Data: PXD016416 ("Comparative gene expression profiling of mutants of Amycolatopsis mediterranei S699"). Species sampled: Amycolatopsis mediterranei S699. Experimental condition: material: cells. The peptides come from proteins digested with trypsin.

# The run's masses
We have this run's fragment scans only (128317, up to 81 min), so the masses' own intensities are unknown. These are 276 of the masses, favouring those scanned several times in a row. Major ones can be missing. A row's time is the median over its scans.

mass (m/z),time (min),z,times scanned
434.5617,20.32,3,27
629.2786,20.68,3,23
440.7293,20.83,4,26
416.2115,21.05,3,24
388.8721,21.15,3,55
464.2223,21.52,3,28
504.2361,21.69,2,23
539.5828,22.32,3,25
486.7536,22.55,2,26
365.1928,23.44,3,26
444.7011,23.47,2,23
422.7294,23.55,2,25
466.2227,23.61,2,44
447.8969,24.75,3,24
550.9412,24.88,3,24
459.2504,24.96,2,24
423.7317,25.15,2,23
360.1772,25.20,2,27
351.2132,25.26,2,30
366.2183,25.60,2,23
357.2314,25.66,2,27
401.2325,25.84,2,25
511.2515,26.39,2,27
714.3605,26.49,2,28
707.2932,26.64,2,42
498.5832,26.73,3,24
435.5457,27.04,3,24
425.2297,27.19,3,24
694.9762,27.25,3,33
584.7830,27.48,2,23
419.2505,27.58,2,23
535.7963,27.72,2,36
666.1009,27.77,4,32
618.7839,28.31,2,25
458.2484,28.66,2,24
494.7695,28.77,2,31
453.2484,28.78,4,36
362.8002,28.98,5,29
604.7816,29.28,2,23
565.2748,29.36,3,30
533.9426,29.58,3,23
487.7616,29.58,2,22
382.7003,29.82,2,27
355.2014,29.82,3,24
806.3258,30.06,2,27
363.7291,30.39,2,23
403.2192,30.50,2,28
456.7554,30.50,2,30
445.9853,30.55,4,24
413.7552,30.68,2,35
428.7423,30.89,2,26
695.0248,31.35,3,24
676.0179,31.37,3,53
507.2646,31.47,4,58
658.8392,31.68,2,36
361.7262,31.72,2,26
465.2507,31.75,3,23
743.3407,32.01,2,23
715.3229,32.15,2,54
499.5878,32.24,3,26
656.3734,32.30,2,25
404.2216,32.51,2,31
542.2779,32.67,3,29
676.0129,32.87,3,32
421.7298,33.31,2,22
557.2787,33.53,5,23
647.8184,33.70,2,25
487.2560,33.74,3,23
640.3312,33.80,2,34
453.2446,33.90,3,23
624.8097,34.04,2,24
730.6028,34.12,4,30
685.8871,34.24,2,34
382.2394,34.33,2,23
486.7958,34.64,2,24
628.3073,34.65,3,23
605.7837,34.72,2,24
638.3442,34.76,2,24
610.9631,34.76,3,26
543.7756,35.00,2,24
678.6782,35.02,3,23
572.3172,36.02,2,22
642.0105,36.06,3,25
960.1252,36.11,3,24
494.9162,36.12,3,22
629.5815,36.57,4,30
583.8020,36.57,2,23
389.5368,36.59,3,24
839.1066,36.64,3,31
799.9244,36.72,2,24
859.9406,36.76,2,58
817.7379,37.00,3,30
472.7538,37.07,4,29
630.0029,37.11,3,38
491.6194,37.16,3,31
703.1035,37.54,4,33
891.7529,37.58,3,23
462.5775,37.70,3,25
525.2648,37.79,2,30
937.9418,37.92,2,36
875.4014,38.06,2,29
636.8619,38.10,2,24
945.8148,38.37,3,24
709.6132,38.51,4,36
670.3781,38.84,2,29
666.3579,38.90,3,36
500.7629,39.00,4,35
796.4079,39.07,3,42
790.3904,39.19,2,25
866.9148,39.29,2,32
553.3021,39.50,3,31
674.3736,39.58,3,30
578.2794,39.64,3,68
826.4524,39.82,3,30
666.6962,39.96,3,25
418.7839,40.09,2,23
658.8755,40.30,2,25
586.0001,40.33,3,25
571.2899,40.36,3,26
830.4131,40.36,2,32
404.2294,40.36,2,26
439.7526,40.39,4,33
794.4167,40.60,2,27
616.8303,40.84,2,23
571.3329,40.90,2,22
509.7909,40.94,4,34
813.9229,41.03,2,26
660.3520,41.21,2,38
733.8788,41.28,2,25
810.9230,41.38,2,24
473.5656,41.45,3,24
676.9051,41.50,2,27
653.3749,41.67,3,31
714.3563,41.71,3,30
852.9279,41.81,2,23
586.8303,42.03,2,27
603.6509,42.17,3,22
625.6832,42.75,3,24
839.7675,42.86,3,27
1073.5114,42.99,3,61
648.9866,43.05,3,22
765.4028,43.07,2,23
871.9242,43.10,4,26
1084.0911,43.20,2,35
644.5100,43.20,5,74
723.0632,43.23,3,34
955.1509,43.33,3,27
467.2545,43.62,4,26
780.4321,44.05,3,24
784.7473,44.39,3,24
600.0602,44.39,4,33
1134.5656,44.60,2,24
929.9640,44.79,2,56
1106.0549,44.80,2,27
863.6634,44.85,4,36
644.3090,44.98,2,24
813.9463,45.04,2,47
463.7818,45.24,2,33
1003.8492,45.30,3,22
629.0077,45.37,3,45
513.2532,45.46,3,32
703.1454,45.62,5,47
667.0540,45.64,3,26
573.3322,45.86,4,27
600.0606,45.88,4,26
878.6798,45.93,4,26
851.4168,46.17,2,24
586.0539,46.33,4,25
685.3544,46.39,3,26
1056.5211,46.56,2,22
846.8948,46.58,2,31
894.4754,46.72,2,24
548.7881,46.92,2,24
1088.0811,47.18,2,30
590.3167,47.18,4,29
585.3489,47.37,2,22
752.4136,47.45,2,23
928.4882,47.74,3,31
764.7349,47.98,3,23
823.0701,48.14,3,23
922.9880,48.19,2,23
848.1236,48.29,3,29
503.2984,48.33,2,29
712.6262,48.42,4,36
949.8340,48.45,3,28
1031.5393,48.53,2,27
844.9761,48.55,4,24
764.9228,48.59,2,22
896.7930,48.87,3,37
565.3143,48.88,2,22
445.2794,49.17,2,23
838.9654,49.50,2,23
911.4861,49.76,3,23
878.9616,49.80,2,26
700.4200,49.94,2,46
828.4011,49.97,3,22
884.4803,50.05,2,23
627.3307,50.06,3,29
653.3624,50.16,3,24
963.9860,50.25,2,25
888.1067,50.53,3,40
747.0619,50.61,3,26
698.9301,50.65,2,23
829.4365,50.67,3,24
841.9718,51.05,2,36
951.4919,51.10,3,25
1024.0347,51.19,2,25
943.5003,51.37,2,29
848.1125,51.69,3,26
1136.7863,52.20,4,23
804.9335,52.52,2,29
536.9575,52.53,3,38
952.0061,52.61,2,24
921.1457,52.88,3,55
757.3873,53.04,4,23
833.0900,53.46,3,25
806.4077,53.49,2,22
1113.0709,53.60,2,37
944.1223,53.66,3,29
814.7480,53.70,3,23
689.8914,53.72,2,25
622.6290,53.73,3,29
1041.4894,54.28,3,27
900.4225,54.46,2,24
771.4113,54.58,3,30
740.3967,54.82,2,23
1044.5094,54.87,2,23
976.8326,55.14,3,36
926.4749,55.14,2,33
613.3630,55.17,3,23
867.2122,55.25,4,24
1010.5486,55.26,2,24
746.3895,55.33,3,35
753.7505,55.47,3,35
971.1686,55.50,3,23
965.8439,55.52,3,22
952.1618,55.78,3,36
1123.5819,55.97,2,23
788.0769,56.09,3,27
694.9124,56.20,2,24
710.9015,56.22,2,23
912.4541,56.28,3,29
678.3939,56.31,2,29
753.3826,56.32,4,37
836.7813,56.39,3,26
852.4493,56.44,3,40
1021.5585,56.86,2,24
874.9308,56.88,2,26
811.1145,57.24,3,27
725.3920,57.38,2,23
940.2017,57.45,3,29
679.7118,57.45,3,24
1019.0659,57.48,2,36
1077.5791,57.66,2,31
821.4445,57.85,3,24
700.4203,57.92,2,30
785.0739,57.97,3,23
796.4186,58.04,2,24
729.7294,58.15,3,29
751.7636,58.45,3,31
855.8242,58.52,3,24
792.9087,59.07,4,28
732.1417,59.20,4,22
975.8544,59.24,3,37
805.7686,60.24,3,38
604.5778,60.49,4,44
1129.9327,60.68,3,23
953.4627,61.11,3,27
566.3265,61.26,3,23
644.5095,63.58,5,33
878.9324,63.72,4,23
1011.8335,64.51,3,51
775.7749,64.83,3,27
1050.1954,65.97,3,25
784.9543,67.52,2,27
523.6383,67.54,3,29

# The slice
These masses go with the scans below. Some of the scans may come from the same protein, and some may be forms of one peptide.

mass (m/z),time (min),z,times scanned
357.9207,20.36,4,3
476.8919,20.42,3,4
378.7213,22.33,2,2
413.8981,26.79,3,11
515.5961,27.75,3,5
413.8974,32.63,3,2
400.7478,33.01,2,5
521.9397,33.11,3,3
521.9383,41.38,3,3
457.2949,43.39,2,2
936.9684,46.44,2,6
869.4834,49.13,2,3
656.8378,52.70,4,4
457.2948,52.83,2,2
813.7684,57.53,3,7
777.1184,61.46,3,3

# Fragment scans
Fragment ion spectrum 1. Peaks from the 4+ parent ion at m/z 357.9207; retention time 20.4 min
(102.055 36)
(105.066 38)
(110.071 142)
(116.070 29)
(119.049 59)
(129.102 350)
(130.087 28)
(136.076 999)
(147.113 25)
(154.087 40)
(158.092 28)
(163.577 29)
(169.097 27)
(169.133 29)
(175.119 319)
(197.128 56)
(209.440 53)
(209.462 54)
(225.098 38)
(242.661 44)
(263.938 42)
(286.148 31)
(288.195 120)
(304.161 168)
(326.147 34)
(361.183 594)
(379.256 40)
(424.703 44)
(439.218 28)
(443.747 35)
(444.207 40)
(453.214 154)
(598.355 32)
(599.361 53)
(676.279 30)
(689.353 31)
Best hit: TKHSHAEGGYGER
Match probability: 90%
Protein: Galactokinase (RAM_12285, A0A9R0NUN5)
Labelled peaks: immonium E = 102.055, immonium H = 110.071, immonium Y = 136.076, y1-NH3 = 158.092, y1 = 175.119, internal HS = 225.098, y2-H2O = 286.148, y2 = 304.161, y3 = 361.183, b8^2+ = 424.703, b9-H2O^2+ = 444.207, b9^2+ = 453.214

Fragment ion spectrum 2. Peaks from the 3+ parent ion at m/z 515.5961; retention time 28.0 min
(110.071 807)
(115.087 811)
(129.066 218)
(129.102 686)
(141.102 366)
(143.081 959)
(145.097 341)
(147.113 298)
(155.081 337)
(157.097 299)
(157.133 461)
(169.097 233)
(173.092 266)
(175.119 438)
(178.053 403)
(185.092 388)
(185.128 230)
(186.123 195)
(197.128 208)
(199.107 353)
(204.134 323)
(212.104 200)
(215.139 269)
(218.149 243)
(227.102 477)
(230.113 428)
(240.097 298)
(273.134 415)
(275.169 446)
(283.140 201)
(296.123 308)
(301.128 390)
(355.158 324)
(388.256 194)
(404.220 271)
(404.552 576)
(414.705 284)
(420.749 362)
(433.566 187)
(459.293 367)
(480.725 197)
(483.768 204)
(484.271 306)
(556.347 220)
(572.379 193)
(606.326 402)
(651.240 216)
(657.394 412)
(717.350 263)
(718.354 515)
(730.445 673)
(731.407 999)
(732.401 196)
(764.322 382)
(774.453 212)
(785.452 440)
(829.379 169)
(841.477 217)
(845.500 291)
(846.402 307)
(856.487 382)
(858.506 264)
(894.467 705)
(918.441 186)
Best hit: no peptide assigned
Seems to contain ions of: ATQGTIAIAGK (2+), giving y1 = 147.113, b2 = 173.092, y2 = 204.134, y3 = 275.169, y4 = 388.256, y5 = 459.293, y6 = 572.379, y8 = 730.445, y9 = 858.506

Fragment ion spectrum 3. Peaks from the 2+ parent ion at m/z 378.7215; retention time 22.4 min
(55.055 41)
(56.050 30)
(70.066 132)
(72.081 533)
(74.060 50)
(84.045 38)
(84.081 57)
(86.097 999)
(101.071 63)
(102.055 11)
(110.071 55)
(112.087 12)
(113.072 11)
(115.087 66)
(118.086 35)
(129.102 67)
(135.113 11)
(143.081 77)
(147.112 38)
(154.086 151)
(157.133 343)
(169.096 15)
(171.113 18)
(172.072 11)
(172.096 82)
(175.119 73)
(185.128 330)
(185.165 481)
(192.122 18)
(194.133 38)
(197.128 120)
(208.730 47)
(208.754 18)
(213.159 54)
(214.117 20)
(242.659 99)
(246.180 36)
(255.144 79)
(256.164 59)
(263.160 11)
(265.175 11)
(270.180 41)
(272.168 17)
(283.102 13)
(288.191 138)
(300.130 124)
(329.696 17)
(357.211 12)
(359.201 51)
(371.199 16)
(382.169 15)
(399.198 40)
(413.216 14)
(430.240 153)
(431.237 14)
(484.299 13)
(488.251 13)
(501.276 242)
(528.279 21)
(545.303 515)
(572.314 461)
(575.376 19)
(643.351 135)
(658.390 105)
Best hit: LAAAASPR
Match probability: 99%
Protein: Galactokinase (RAM_12285, A0A9R0NUN5)
Labelled peaks: immonium P = 70.066, immonium L/I = 86.097, immonium R-NH3 = 112.087, internal AA-CO = 115.087, internal AA = 143.081, a2 = 157.133, y1 = 175.119, b2 = 185.128, internal AAA = 214.117, y2-NH3 = 255.144, b3 = 256.164, y2 = 272.168, y3 = 359.201, y4-NH3 = 413.216, y4 = 430.240, y5 = 501.276, y6 = 572.314, y7 = 643.351

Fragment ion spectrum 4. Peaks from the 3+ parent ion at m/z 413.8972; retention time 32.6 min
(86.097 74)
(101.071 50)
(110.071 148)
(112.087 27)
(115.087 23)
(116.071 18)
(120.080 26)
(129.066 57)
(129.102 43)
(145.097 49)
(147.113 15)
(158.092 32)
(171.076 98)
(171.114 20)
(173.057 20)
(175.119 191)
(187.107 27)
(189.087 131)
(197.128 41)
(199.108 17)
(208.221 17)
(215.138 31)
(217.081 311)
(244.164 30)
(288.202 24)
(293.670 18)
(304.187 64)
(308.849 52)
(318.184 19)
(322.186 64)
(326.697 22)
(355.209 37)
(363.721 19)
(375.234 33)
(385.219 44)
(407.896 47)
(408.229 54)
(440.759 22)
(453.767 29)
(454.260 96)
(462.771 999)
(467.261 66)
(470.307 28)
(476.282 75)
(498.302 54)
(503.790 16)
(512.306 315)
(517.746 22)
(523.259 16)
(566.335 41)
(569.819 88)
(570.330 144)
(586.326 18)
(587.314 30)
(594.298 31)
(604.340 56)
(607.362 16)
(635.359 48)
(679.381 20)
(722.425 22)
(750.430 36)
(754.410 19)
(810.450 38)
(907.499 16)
Best hit: TDVPTRPQVAR
Match probability: 99%
Protein: Galactokinase (RAM_12285, A0A9R0NUN5)
Labelled peaks: immonium Q = 101.071, immonium R-NH3 = 112.087, y1-NH3 = 158.092, internal VA = 171.114, y1 = 175.119, a2 = 189.087, internal VP = 197.128, internal PT = 199.108, b2 = 217.081, y8^3+ = 308.849, y6-NH3^2+ = 355.209, y6^2+ = 363.721, parent-H2O^3+ = 407.896, parent-H2O^3+ isotope = 408.229, y8-H2O^2+ = 453.767, y8-NH3^2+ = 454.260, y8^2+ = 462.771, y9-NH3^2+ = 503.790, y9^2+ = 512.306, y10^2+ = 569.819, y5 = 570.330, y7-NH3 = 810.450
Further peaks fit a co-eluting peptide: VREIHQTSIR (3+), giving y2 = 288.202, y3 = 375.234, b3 = 385.219, y4 = 476.282, b4 = 498.302, y5 = 604.340, b5 = 635.359

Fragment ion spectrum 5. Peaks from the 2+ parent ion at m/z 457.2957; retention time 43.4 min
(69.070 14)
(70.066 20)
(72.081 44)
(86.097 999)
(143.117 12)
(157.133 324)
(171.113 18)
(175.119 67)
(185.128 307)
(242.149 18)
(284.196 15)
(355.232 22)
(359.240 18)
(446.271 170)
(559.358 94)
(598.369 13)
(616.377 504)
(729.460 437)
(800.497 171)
Best hit: IALGLSLAR
Match probability: 99%
Protein: Glucosamine-6-phosphate deaminase (RAM_44060, A0A9R0UDT2)
Labelled peaks: immonium L/I = 86.097, internal LG-CO = 143.117, a2 = 157.133, internal LG = 171.113, y1 = 175.119, b2 = 185.128, internal ALG = 242.149, internal LGL = 284.196, b4 = 355.232, y3 = 359.240, y4 = 446.271, y5 = 559.358, y6-H2O = 598.369, y6 = 616.377, y7 = 729.460, y8 = 800.497

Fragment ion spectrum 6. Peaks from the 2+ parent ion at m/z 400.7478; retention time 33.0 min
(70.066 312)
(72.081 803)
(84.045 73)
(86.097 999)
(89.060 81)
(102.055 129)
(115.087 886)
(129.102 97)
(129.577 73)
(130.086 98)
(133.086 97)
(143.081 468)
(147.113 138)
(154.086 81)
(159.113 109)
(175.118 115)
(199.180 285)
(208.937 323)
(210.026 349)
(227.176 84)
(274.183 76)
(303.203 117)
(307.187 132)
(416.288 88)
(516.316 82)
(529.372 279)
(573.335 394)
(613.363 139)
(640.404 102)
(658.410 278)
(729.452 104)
Best hit: AAELLGVK
Match probability: 99%
Protein: Galactokinase (RAM_12285, A0A9R0NUN5)
Labelled peaks: immonium V = 72.081, immonium E-H2O = 84.045, immonium L/I = 86.097, immonium E = 102.055, a2 = 115.087, y1-H2O = 129.102, y1-NH3 = 130.086, b2 = 143.081, y1 = 147.113, internal LL-CO = 199.180, internal LL = 227.176, y3 = 303.203, y4 = 416.288, y5 = 529.372, y6-H2O = 640.404, y6 = 658.410, y7 = 729.452

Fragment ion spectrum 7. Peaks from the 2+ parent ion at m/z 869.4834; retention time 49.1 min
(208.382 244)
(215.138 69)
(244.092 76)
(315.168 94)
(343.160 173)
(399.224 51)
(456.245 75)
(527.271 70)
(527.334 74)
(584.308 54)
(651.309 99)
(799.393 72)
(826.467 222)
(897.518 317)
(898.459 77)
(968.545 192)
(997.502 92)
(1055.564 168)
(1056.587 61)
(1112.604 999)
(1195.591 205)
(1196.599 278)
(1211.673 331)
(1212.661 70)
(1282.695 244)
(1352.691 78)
Best hit: GADVLAVGSAAAEVPAALR
Match probability: 90%
Protein: Glucosamine-6-phosphate deaminase (RAM_44060, A0A9R0UDT2)
Labelled peaks: b3 = 244.092, a4 = 315.168, b4 = 343.160, internal ADVL = 399.224, b5 = 456.245, y5 = 527.334, y8 = 826.467, y9 = 897.518, y10 = 968.545, y11 = 1055.564, y12 = 1112.604, y13 = 1211.673, y14 = 1282.695

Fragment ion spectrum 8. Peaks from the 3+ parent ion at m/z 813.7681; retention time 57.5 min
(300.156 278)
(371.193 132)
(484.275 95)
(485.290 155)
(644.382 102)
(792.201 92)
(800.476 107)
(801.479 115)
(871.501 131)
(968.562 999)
Best hit: IADLAPGAVDGWAAYPAGVAWVLR
Match probability: 90%
Protein: Galactokinase (RAM_12285, A0A9R0NUN5)
Labelled peaks: b3 = 300.156, internal ADLA = 371.193, b5 = 484.275, y5 = 644.382, y7 = 800.476, y8 = 871.501, y9 = 968.562

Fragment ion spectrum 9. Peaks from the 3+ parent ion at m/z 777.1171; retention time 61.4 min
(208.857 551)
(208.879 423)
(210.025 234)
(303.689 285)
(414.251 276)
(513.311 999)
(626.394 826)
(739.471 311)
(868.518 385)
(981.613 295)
Best hit: IDVAPTVEELAPILEILPIQR
Match probability: 90%
Protein: Glucosamine-6-phosphate deaminase (RAM_44060, A0A9R0UDT2)
Labelled peaks: y4 = 513.311, y5 = 626.394, y6 = 739.471, y7 = 868.518, y8 = 981.613

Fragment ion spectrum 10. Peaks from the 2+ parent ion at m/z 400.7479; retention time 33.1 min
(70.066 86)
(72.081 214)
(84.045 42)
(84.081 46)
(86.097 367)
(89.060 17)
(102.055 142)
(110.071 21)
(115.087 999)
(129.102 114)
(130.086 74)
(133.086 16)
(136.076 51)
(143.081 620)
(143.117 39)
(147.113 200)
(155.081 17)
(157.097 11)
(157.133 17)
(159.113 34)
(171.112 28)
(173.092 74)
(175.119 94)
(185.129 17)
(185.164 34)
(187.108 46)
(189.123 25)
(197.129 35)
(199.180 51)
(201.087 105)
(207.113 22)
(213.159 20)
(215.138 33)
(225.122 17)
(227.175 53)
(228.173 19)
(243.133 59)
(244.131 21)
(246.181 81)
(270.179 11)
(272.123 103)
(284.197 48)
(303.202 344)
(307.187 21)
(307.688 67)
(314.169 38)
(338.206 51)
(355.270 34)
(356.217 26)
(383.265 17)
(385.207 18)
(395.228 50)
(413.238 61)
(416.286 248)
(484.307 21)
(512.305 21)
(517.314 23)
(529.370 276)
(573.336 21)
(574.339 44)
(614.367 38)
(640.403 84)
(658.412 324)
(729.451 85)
The same precursor as scan 6 and at about the same time. The peaks in common include scan 6's b2, y1, y3, y4, y5, y6 and y7.
Best hit: AAELLGVK
Match probability: 99%
Protein: Galactokinase (RAM_12285, A0A9R0NUN5)
Labelled peaks: immonium V = 72.081, immonium E-H2O = 84.045, immonium K-NH3 = 84.081, immonium L/I = 86.097, immonium E = 102.055, a2 = 115.087, y1-H2O = 129.102, y1-NH3 = 130.086, b2 = 143.081, internal LG-CO = 143.117, y1 = 147.113, internal GV = 157.097, internal LG = 171.112, internal AE-CO = 173.092, internal LL-CO = 199.180, internal AE = 201.087, internal EL-CO = 215.138, internal EL-H2O = 225.122, internal LL = 227.175, internal EL = 243.133, a3 = 244.131, y2 = 246.181, internal LGV = 270.179, b3 = 272.123, internal LLG = 284.197, y3 = 303.202, internal AEL = 314.169, internal ELL-H2O = 338.206, internal ELL = 356.217, internal LLGV = 383.265, b4 = 385.207, internal ELLG = 413.238, y4 = 416.286, y5 = 529.370, y6-H2O = 640.403, y6 = 658.412, y7 = 729.451

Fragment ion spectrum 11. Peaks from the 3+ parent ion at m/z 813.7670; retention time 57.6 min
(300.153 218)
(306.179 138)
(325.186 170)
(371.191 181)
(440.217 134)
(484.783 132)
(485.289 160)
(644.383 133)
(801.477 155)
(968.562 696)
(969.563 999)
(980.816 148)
The same precursor as scan 8 and at about the same time. The peaks in common include that scan's b3, y5 and y9.
Best hit: IADLAPGAVDGWAAYPAGVAWVLR
Match probability: 60%
Protein: Galactokinase (RAM_12285, A0A9R0NUN5), if the peptide is right
Labelled peaks: b3 = 300.153, internal PGAV = 325.186, internal ADLA = 371.191, internal PGAVD = 440.217, y9^2+ = 484.783, y9^2+ isotope = 485.289, y5 = 644.383, y9 = 968.562

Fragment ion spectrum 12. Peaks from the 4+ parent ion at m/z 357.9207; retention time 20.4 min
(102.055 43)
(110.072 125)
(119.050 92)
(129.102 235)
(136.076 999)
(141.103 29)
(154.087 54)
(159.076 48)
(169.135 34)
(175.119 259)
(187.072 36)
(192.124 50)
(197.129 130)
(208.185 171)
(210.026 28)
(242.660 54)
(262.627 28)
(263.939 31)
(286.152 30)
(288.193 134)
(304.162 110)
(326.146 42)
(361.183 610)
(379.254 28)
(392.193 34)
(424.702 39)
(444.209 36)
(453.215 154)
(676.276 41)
Same precursor as scan 1 and at about the same time. The peaks in common include scan 1's b8^2+, b9^2+, y1, y2 and y3.
Best hit: TKHSHAEGGYGER
Match probability: 90%
Protein: Galactokinase (RAM_12285, A0A9R0NUN5)
Labelled peaks: immonium E = 102.055, immonium H = 110.072, immonium Y = 136.076, internal EG-CO = 159.076, y1 = 175.119, internal EG = 187.072, y4^2+ = 262.627, y2-H2O = 286.152, y2 = 304.162, y3 = 361.183, b8^2+ = 424.702, b9-H2O^2+ = 444.209, b9^2+ = 453.215

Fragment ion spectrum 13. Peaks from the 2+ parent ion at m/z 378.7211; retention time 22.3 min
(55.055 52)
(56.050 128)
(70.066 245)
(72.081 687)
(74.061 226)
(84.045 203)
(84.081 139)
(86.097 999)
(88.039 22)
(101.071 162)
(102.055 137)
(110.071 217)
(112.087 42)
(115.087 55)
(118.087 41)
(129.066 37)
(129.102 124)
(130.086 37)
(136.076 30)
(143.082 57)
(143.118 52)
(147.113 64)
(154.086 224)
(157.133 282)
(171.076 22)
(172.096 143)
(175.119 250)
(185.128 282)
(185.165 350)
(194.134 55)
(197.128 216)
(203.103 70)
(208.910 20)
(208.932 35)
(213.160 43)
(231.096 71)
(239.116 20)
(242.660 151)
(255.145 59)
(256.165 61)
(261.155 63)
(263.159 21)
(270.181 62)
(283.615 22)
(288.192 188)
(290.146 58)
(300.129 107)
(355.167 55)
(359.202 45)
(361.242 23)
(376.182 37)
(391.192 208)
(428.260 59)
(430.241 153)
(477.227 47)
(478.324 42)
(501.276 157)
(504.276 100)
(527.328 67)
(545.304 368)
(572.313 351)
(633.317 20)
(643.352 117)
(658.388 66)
The same precursor as scan 3 and at about the same time. Recurring here: that scan's b2, b3, y1, y3, y4, y5, y6 and y7.
Best hit: LAAAASPR
Match probability: 99%
Protein: Galactokinase (RAM_12285, A0A9R0NUN5)
Labelled peaks: immonium P = 70.066, immonium L/I = 86.097, immonium R-NH3 = 112.087, a2 = 157.133, y1 = 175.119, b2 = 185.128, y2-NH3 = 255.145, b3 = 256.165, y3 = 359.202, y4 = 430.241, y5 = 501.276, y6 = 572.313, y7 = 643.352

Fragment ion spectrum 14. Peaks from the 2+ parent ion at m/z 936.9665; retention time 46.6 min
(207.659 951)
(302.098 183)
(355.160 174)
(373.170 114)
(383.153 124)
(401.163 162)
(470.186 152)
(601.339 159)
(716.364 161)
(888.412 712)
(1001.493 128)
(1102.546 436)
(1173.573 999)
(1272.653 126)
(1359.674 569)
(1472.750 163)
Best hit: EDGVLSVATLGDDGQLQR
Match probability: 99%
Protein: Galactokinase (RAM_12285, A0A9R0NUN5)
Labelled peaks: b3 = 302.098, a4 = 373.170, b4-H2O = 383.153, b4 = 401.163, y5 = 601.339, y6 = 716.364, y8 = 888.412, y9 = 1001.493, y10 = 1102.546, y11 = 1173.573, y12 = 1272.653, y13 = 1359.674, y14 = 1472.750

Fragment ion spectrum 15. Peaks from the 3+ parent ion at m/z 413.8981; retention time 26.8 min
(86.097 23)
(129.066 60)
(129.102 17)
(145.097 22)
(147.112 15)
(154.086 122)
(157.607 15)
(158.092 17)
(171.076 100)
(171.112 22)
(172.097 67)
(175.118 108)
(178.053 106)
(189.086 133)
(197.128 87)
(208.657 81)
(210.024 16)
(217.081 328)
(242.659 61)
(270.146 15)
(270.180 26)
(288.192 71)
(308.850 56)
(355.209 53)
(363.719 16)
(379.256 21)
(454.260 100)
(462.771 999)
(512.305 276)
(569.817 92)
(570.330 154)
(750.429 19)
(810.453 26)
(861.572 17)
Same precursor as scan 4, but 6 min earlier. Shared peaks include that scan's b2, y1, y5, y6^2+, y8^2+, y8^3+, y9^2+ and y10^2+.
Best hit: TDVPTRPQVAR
Match probability: 99%
Protein: Galactokinase (RAM_12285, A0A9R0NUN5)
Labelled peaks: y1-NH3 = 158.092, internal VA = 171.112, y1 = 175.118, a2 = 189.086, internal VP = 197.128, b2 = 217.081, y8^3+ = 308.850, y6-NH3^2+ = 355.209, y6^2+ = 363.719, y8-NH3^2+ = 454.260, y8^2+ = 462.771, y9^2+ = 512.305, y10^2+ = 569.817, y5 = 570.330, y7-NH3 = 810.453

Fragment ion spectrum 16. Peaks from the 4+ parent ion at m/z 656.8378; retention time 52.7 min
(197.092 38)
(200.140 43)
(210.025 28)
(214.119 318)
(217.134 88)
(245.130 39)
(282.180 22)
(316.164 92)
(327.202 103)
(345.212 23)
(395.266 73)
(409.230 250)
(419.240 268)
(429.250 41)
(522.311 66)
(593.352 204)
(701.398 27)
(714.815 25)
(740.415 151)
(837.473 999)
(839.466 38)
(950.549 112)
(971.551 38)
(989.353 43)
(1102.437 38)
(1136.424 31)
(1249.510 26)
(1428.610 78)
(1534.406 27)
Best hit: VNLIGEHTDYNDGFVLPFALPHR
Match probability: 90%
Protein: Galactokinase (RAM_12285, A0A9R0NUN5)
Labelled peaks: b2-NH3 = 197.092, b2 = 214.119, internal PF-CO = 217.134, internal PF = 245.130, internal ALP = 282.180, internal PFA = 316.164, b3 = 327.202, y3 = 409.230, y7^2+ = 419.240, internal LPFA = 429.250, y4 = 522.311, y5 = 593.352, b13^2+ = 714.815, y6 = 740.415, y7 = 837.473, y8 = 950.549

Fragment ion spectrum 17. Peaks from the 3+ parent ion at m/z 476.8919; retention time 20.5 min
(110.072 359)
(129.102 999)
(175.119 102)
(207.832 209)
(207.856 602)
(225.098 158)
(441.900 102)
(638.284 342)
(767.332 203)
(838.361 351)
Best hit: TKHSHAEGGYGER
Match probability: 90%
Protein: Galactokinase (RAM_12285, A0A9R0NUN5)
Labelled peaks: immonium H = 110.072, y1 = 175.119, y6 = 638.284, y7 = 767.332, y8 = 838.361

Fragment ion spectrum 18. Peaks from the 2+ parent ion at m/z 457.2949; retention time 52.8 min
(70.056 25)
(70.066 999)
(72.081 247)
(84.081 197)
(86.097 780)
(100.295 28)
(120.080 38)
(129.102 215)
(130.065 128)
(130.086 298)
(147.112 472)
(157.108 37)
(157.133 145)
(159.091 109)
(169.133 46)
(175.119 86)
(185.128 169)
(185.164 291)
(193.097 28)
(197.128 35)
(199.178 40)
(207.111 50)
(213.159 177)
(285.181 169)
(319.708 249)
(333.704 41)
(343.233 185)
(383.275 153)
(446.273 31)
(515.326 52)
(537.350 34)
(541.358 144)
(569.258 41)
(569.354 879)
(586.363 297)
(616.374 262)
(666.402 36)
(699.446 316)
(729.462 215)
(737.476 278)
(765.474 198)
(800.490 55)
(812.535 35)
The same precursor as scan 5, but 9 min later. The peaks in common include scan 5's b2, y1, y4, y6, y7 and y8.
Best hit: IALGLSLAR
Match probability: 98%
Protein: Glucosamine-6-phosphate deaminase (RAM_44060, A0A9R0UDT2)
Labelled peaks: immonium L/I = 86.097, y1-H2O = 157.108, a2 = 157.133, y1 = 175.119, b2 = 185.128, y4 = 446.273, b6-H2O = 537.350, y6 = 616.374, y7 = 729.462, y8 = 800.490
Further peaks fit a co-eluting peptide: RLLWPVK (2+), giving y1 = 147.112, y3 = 343.233, b3 = 383.275, b4 = 569.354, b6 = 765.474

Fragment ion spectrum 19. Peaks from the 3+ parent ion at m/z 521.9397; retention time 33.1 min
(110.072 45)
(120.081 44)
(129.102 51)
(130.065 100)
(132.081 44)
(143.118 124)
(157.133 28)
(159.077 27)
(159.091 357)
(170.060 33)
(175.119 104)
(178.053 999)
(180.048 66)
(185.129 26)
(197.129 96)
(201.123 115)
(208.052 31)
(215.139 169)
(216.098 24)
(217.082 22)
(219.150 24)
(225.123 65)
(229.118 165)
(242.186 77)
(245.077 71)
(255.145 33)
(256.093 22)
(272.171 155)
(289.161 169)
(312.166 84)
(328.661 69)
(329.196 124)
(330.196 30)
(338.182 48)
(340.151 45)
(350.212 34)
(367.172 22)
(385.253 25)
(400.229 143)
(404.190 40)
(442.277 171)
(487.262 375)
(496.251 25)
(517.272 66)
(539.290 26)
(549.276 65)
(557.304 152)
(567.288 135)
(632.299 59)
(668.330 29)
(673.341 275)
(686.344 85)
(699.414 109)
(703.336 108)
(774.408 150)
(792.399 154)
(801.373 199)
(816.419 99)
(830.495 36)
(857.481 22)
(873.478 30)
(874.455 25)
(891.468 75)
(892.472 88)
Best hit: TVHGTAPAGVWSAPGR
Match probability: 98%
Protein: Galactokinase (RAM_12285, A0A9R0NUN5)
Labelled peaks: immonium H = 110.072, immonium W = 159.091, y1 = 175.119, b2 = 201.123, y3-NH3 = 312.166, y6-NH3^2+ = 328.661, y3 = 329.196, b3 = 338.182, internal HGTA = 367.172, y4 = 400.229, y5 = 487.262, b5 = 496.251, a6 = 539.290, b6-H2O = 549.276, b6 = 567.288, y6 = 673.341, b15-H2O^2+ = 686.344, b9 = 792.399, b10 = 891.468
Further peaks fit a co-eluting peptide: VEIADIDNR (2+), giving b2 = 229.118, y2 = 289.161, y3 = 404.190, y4 = 517.272, y5 = 632.299, y6 = 703.336, y7 = 816.419

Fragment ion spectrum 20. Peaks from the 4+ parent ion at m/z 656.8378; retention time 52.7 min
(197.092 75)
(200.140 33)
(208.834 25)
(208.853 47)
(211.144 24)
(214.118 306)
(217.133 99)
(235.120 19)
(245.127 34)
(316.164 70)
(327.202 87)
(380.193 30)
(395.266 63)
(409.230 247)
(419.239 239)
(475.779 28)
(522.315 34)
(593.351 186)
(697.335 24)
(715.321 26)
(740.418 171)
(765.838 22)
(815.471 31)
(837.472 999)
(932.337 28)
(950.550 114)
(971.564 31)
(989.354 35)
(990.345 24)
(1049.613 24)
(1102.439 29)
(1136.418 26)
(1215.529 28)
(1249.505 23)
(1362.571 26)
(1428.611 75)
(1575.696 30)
The same precursor as scan 16 and at about the same time. The peaks in common include that scan's b3, y3, y4, y5, y6, y7, y7^2+ and y8.
Best hit: VNLIGEHTDYNDGFVLPFALPHR
Match probability: 90%
Protein: Galactokinase (RAM_12285, A0A9R0NUN5)
Labelled peaks: b2-NH3 = 197.092, internal LP = 211.144, b2 = 214.118, internal PF-CO = 217.133, internal PH = 235.120, internal PF = 245.127, internal PFA = 316.164, b3 = 327.202, y3 = 409.230, y7^2+ = 419.239, y8^2+ = 475.779, y4 = 522.315, y5 = 593.351, y6 = 740.418, y7 = 837.472, y8 = 950.550, y9 = 1049.613, b14 = 1575.696

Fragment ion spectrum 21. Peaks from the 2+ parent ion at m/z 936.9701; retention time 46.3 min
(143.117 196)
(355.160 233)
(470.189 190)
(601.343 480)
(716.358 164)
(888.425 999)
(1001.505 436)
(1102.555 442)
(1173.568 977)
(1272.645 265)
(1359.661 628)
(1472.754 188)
The same precursor as scan 14 and at about the same time. Shared peaks include scan 14's y6, y8, y9, y10, y11, y12, y13 and y14.
Best hit: EDGVLSVATLGDDGQLQR
Match probability: 99%
Protein: Galactokinase (RAM_12285, A0A9R0NUN5)
Labelled peaks: y5 = 601.343, y6 = 716.358, y8 = 888.425, y9 = 1001.505, y10 = 1102.555, y11 = 1173.568, y12 = 1272.645, y13 = 1359.661, y14 = 1472.754

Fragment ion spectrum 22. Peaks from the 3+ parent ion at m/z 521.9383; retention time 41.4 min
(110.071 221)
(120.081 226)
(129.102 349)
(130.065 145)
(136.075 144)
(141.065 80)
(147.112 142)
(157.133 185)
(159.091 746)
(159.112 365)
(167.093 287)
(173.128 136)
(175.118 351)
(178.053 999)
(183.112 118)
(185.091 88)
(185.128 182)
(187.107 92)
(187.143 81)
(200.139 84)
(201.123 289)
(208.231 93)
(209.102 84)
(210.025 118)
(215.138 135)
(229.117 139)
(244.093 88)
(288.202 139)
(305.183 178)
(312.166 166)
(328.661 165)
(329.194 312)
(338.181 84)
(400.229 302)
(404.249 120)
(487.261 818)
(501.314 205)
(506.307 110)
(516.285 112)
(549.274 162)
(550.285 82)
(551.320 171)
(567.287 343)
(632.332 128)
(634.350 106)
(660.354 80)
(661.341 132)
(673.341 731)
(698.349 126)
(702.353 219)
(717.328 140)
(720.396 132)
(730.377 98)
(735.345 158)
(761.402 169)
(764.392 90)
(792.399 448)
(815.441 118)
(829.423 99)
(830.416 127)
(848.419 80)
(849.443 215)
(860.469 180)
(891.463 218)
Same precursor as scan 19, but 8 min later. Recurring here: that scan's b6, b9, b10, y1, y3, y4, y5 and y6.
Best hit: TVHGTAPAGVWSAPGR
Match probability: 99%
Protein: Galactokinase (RAM_12285, A0A9R0NUN5)
Labelled peaks: immonium H = 110.071, immonium W = 159.091, a2 = 173.128, y1 = 175.118, b2-H2O = 183.112, b2 = 201.123, y3-NH3 = 312.166, y6-NH3^2+ = 328.661, y3 = 329.194, b3 = 338.181, y4 = 400.229, y5 = 487.261, b6-H2O = 549.274, b6 = 567.287, y6 = 673.341, b9 = 792.399, y8 = 829.423, b10 = 891.463

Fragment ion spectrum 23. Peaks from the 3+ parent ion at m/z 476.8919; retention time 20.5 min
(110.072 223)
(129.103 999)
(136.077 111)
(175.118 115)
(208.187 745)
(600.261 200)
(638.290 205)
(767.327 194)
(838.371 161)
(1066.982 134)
The same precursor as scan 17 and at about the same time. Recurring here: scan 17's y1, y6, y7 and y8.
Best hit: TKHSHAEGGYGER
Match probability: 90%
Protein: Galactokinase (RAM_12285, A0A9R0NUN5)
Labelled peaks: immonium H = 110.072, immonium Y = 136.077, y1 = 175.118, y11^2+ = 600.261, y6 = 638.290, y7 = 767.327, y8 = 838.371

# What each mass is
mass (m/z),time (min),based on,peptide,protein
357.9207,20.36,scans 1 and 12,TKHSHAEGGYGER,Galactokinase (A0A9R0NUN5)
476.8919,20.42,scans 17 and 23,TKHSHAEGGYGER,Galactokinase (A0A9R0NUN5)
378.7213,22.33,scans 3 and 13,LAAAASPR,Galactokinase (A0A9R0NUN5)
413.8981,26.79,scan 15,TDVPTRPQVAR,Galactokinase (A0A9R0NUN5)
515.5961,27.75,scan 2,not assigned,-
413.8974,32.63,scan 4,TDVPTRPQVAR,Galactokinase (A0A9R0NUN5)
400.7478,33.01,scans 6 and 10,AAELLGVK,Galactokinase (A0A9R0NUN5)
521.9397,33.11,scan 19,TVHGTAPAGVWSAPGR,Galactokinase (A0A9R0NUN5)
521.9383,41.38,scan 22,TVHGTAPAGVWSAPGR,Galactokinase (A0A9R0NUN5)
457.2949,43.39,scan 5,IALGLSLAR,Glucosamine-6-phosphate deaminase (A0A9R0UDT2)
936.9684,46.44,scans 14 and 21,EDGVLSVATLGDDGQLQR,Galactokinase (A0A9R0NUN5)
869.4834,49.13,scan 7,GADVLAVGSAAAEVPAALR,Glucosamine-6-phosphate deaminase (A0A9R0UDT2)
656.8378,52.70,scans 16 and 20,VNLIGEHTDYNDGFVLPFALPHR,Galactokinase (A0A9R0NUN5)
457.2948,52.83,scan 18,IALGLSLAR,Glucosamine-6-phosphate deaminase (A0A9R0UDT2)
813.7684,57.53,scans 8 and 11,IADLAPGAVDGWAAYPAGVAWVLR,Galactokinase (A0A9R0NUN5)
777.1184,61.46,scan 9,IDVAPTVEELAPILEILPIQR,Glucosamine-6-phosphate deaminase (A0A9R0UDT2)

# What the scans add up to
- Scans 1, 3, 4, 6, 8, 10, 12, 13, 14, 15, 16, 17, 19, 20, 21, 22 and 23: 8 peptides of Galactokinase (RAM_12285, A0A9R0NUN5). These scans cover residues 13-77, 83-106, 155-165, 226-238 and 245-252 of its 394 residues. Scan 11 may belong here too.
- Scans 5, 7, 9 and 18: 3 peptides of Glucosamine-6-phosphate deaminase (RAM_44060, A0A9R0UDT2). These scans cover residues 282-330 of its 347 residues.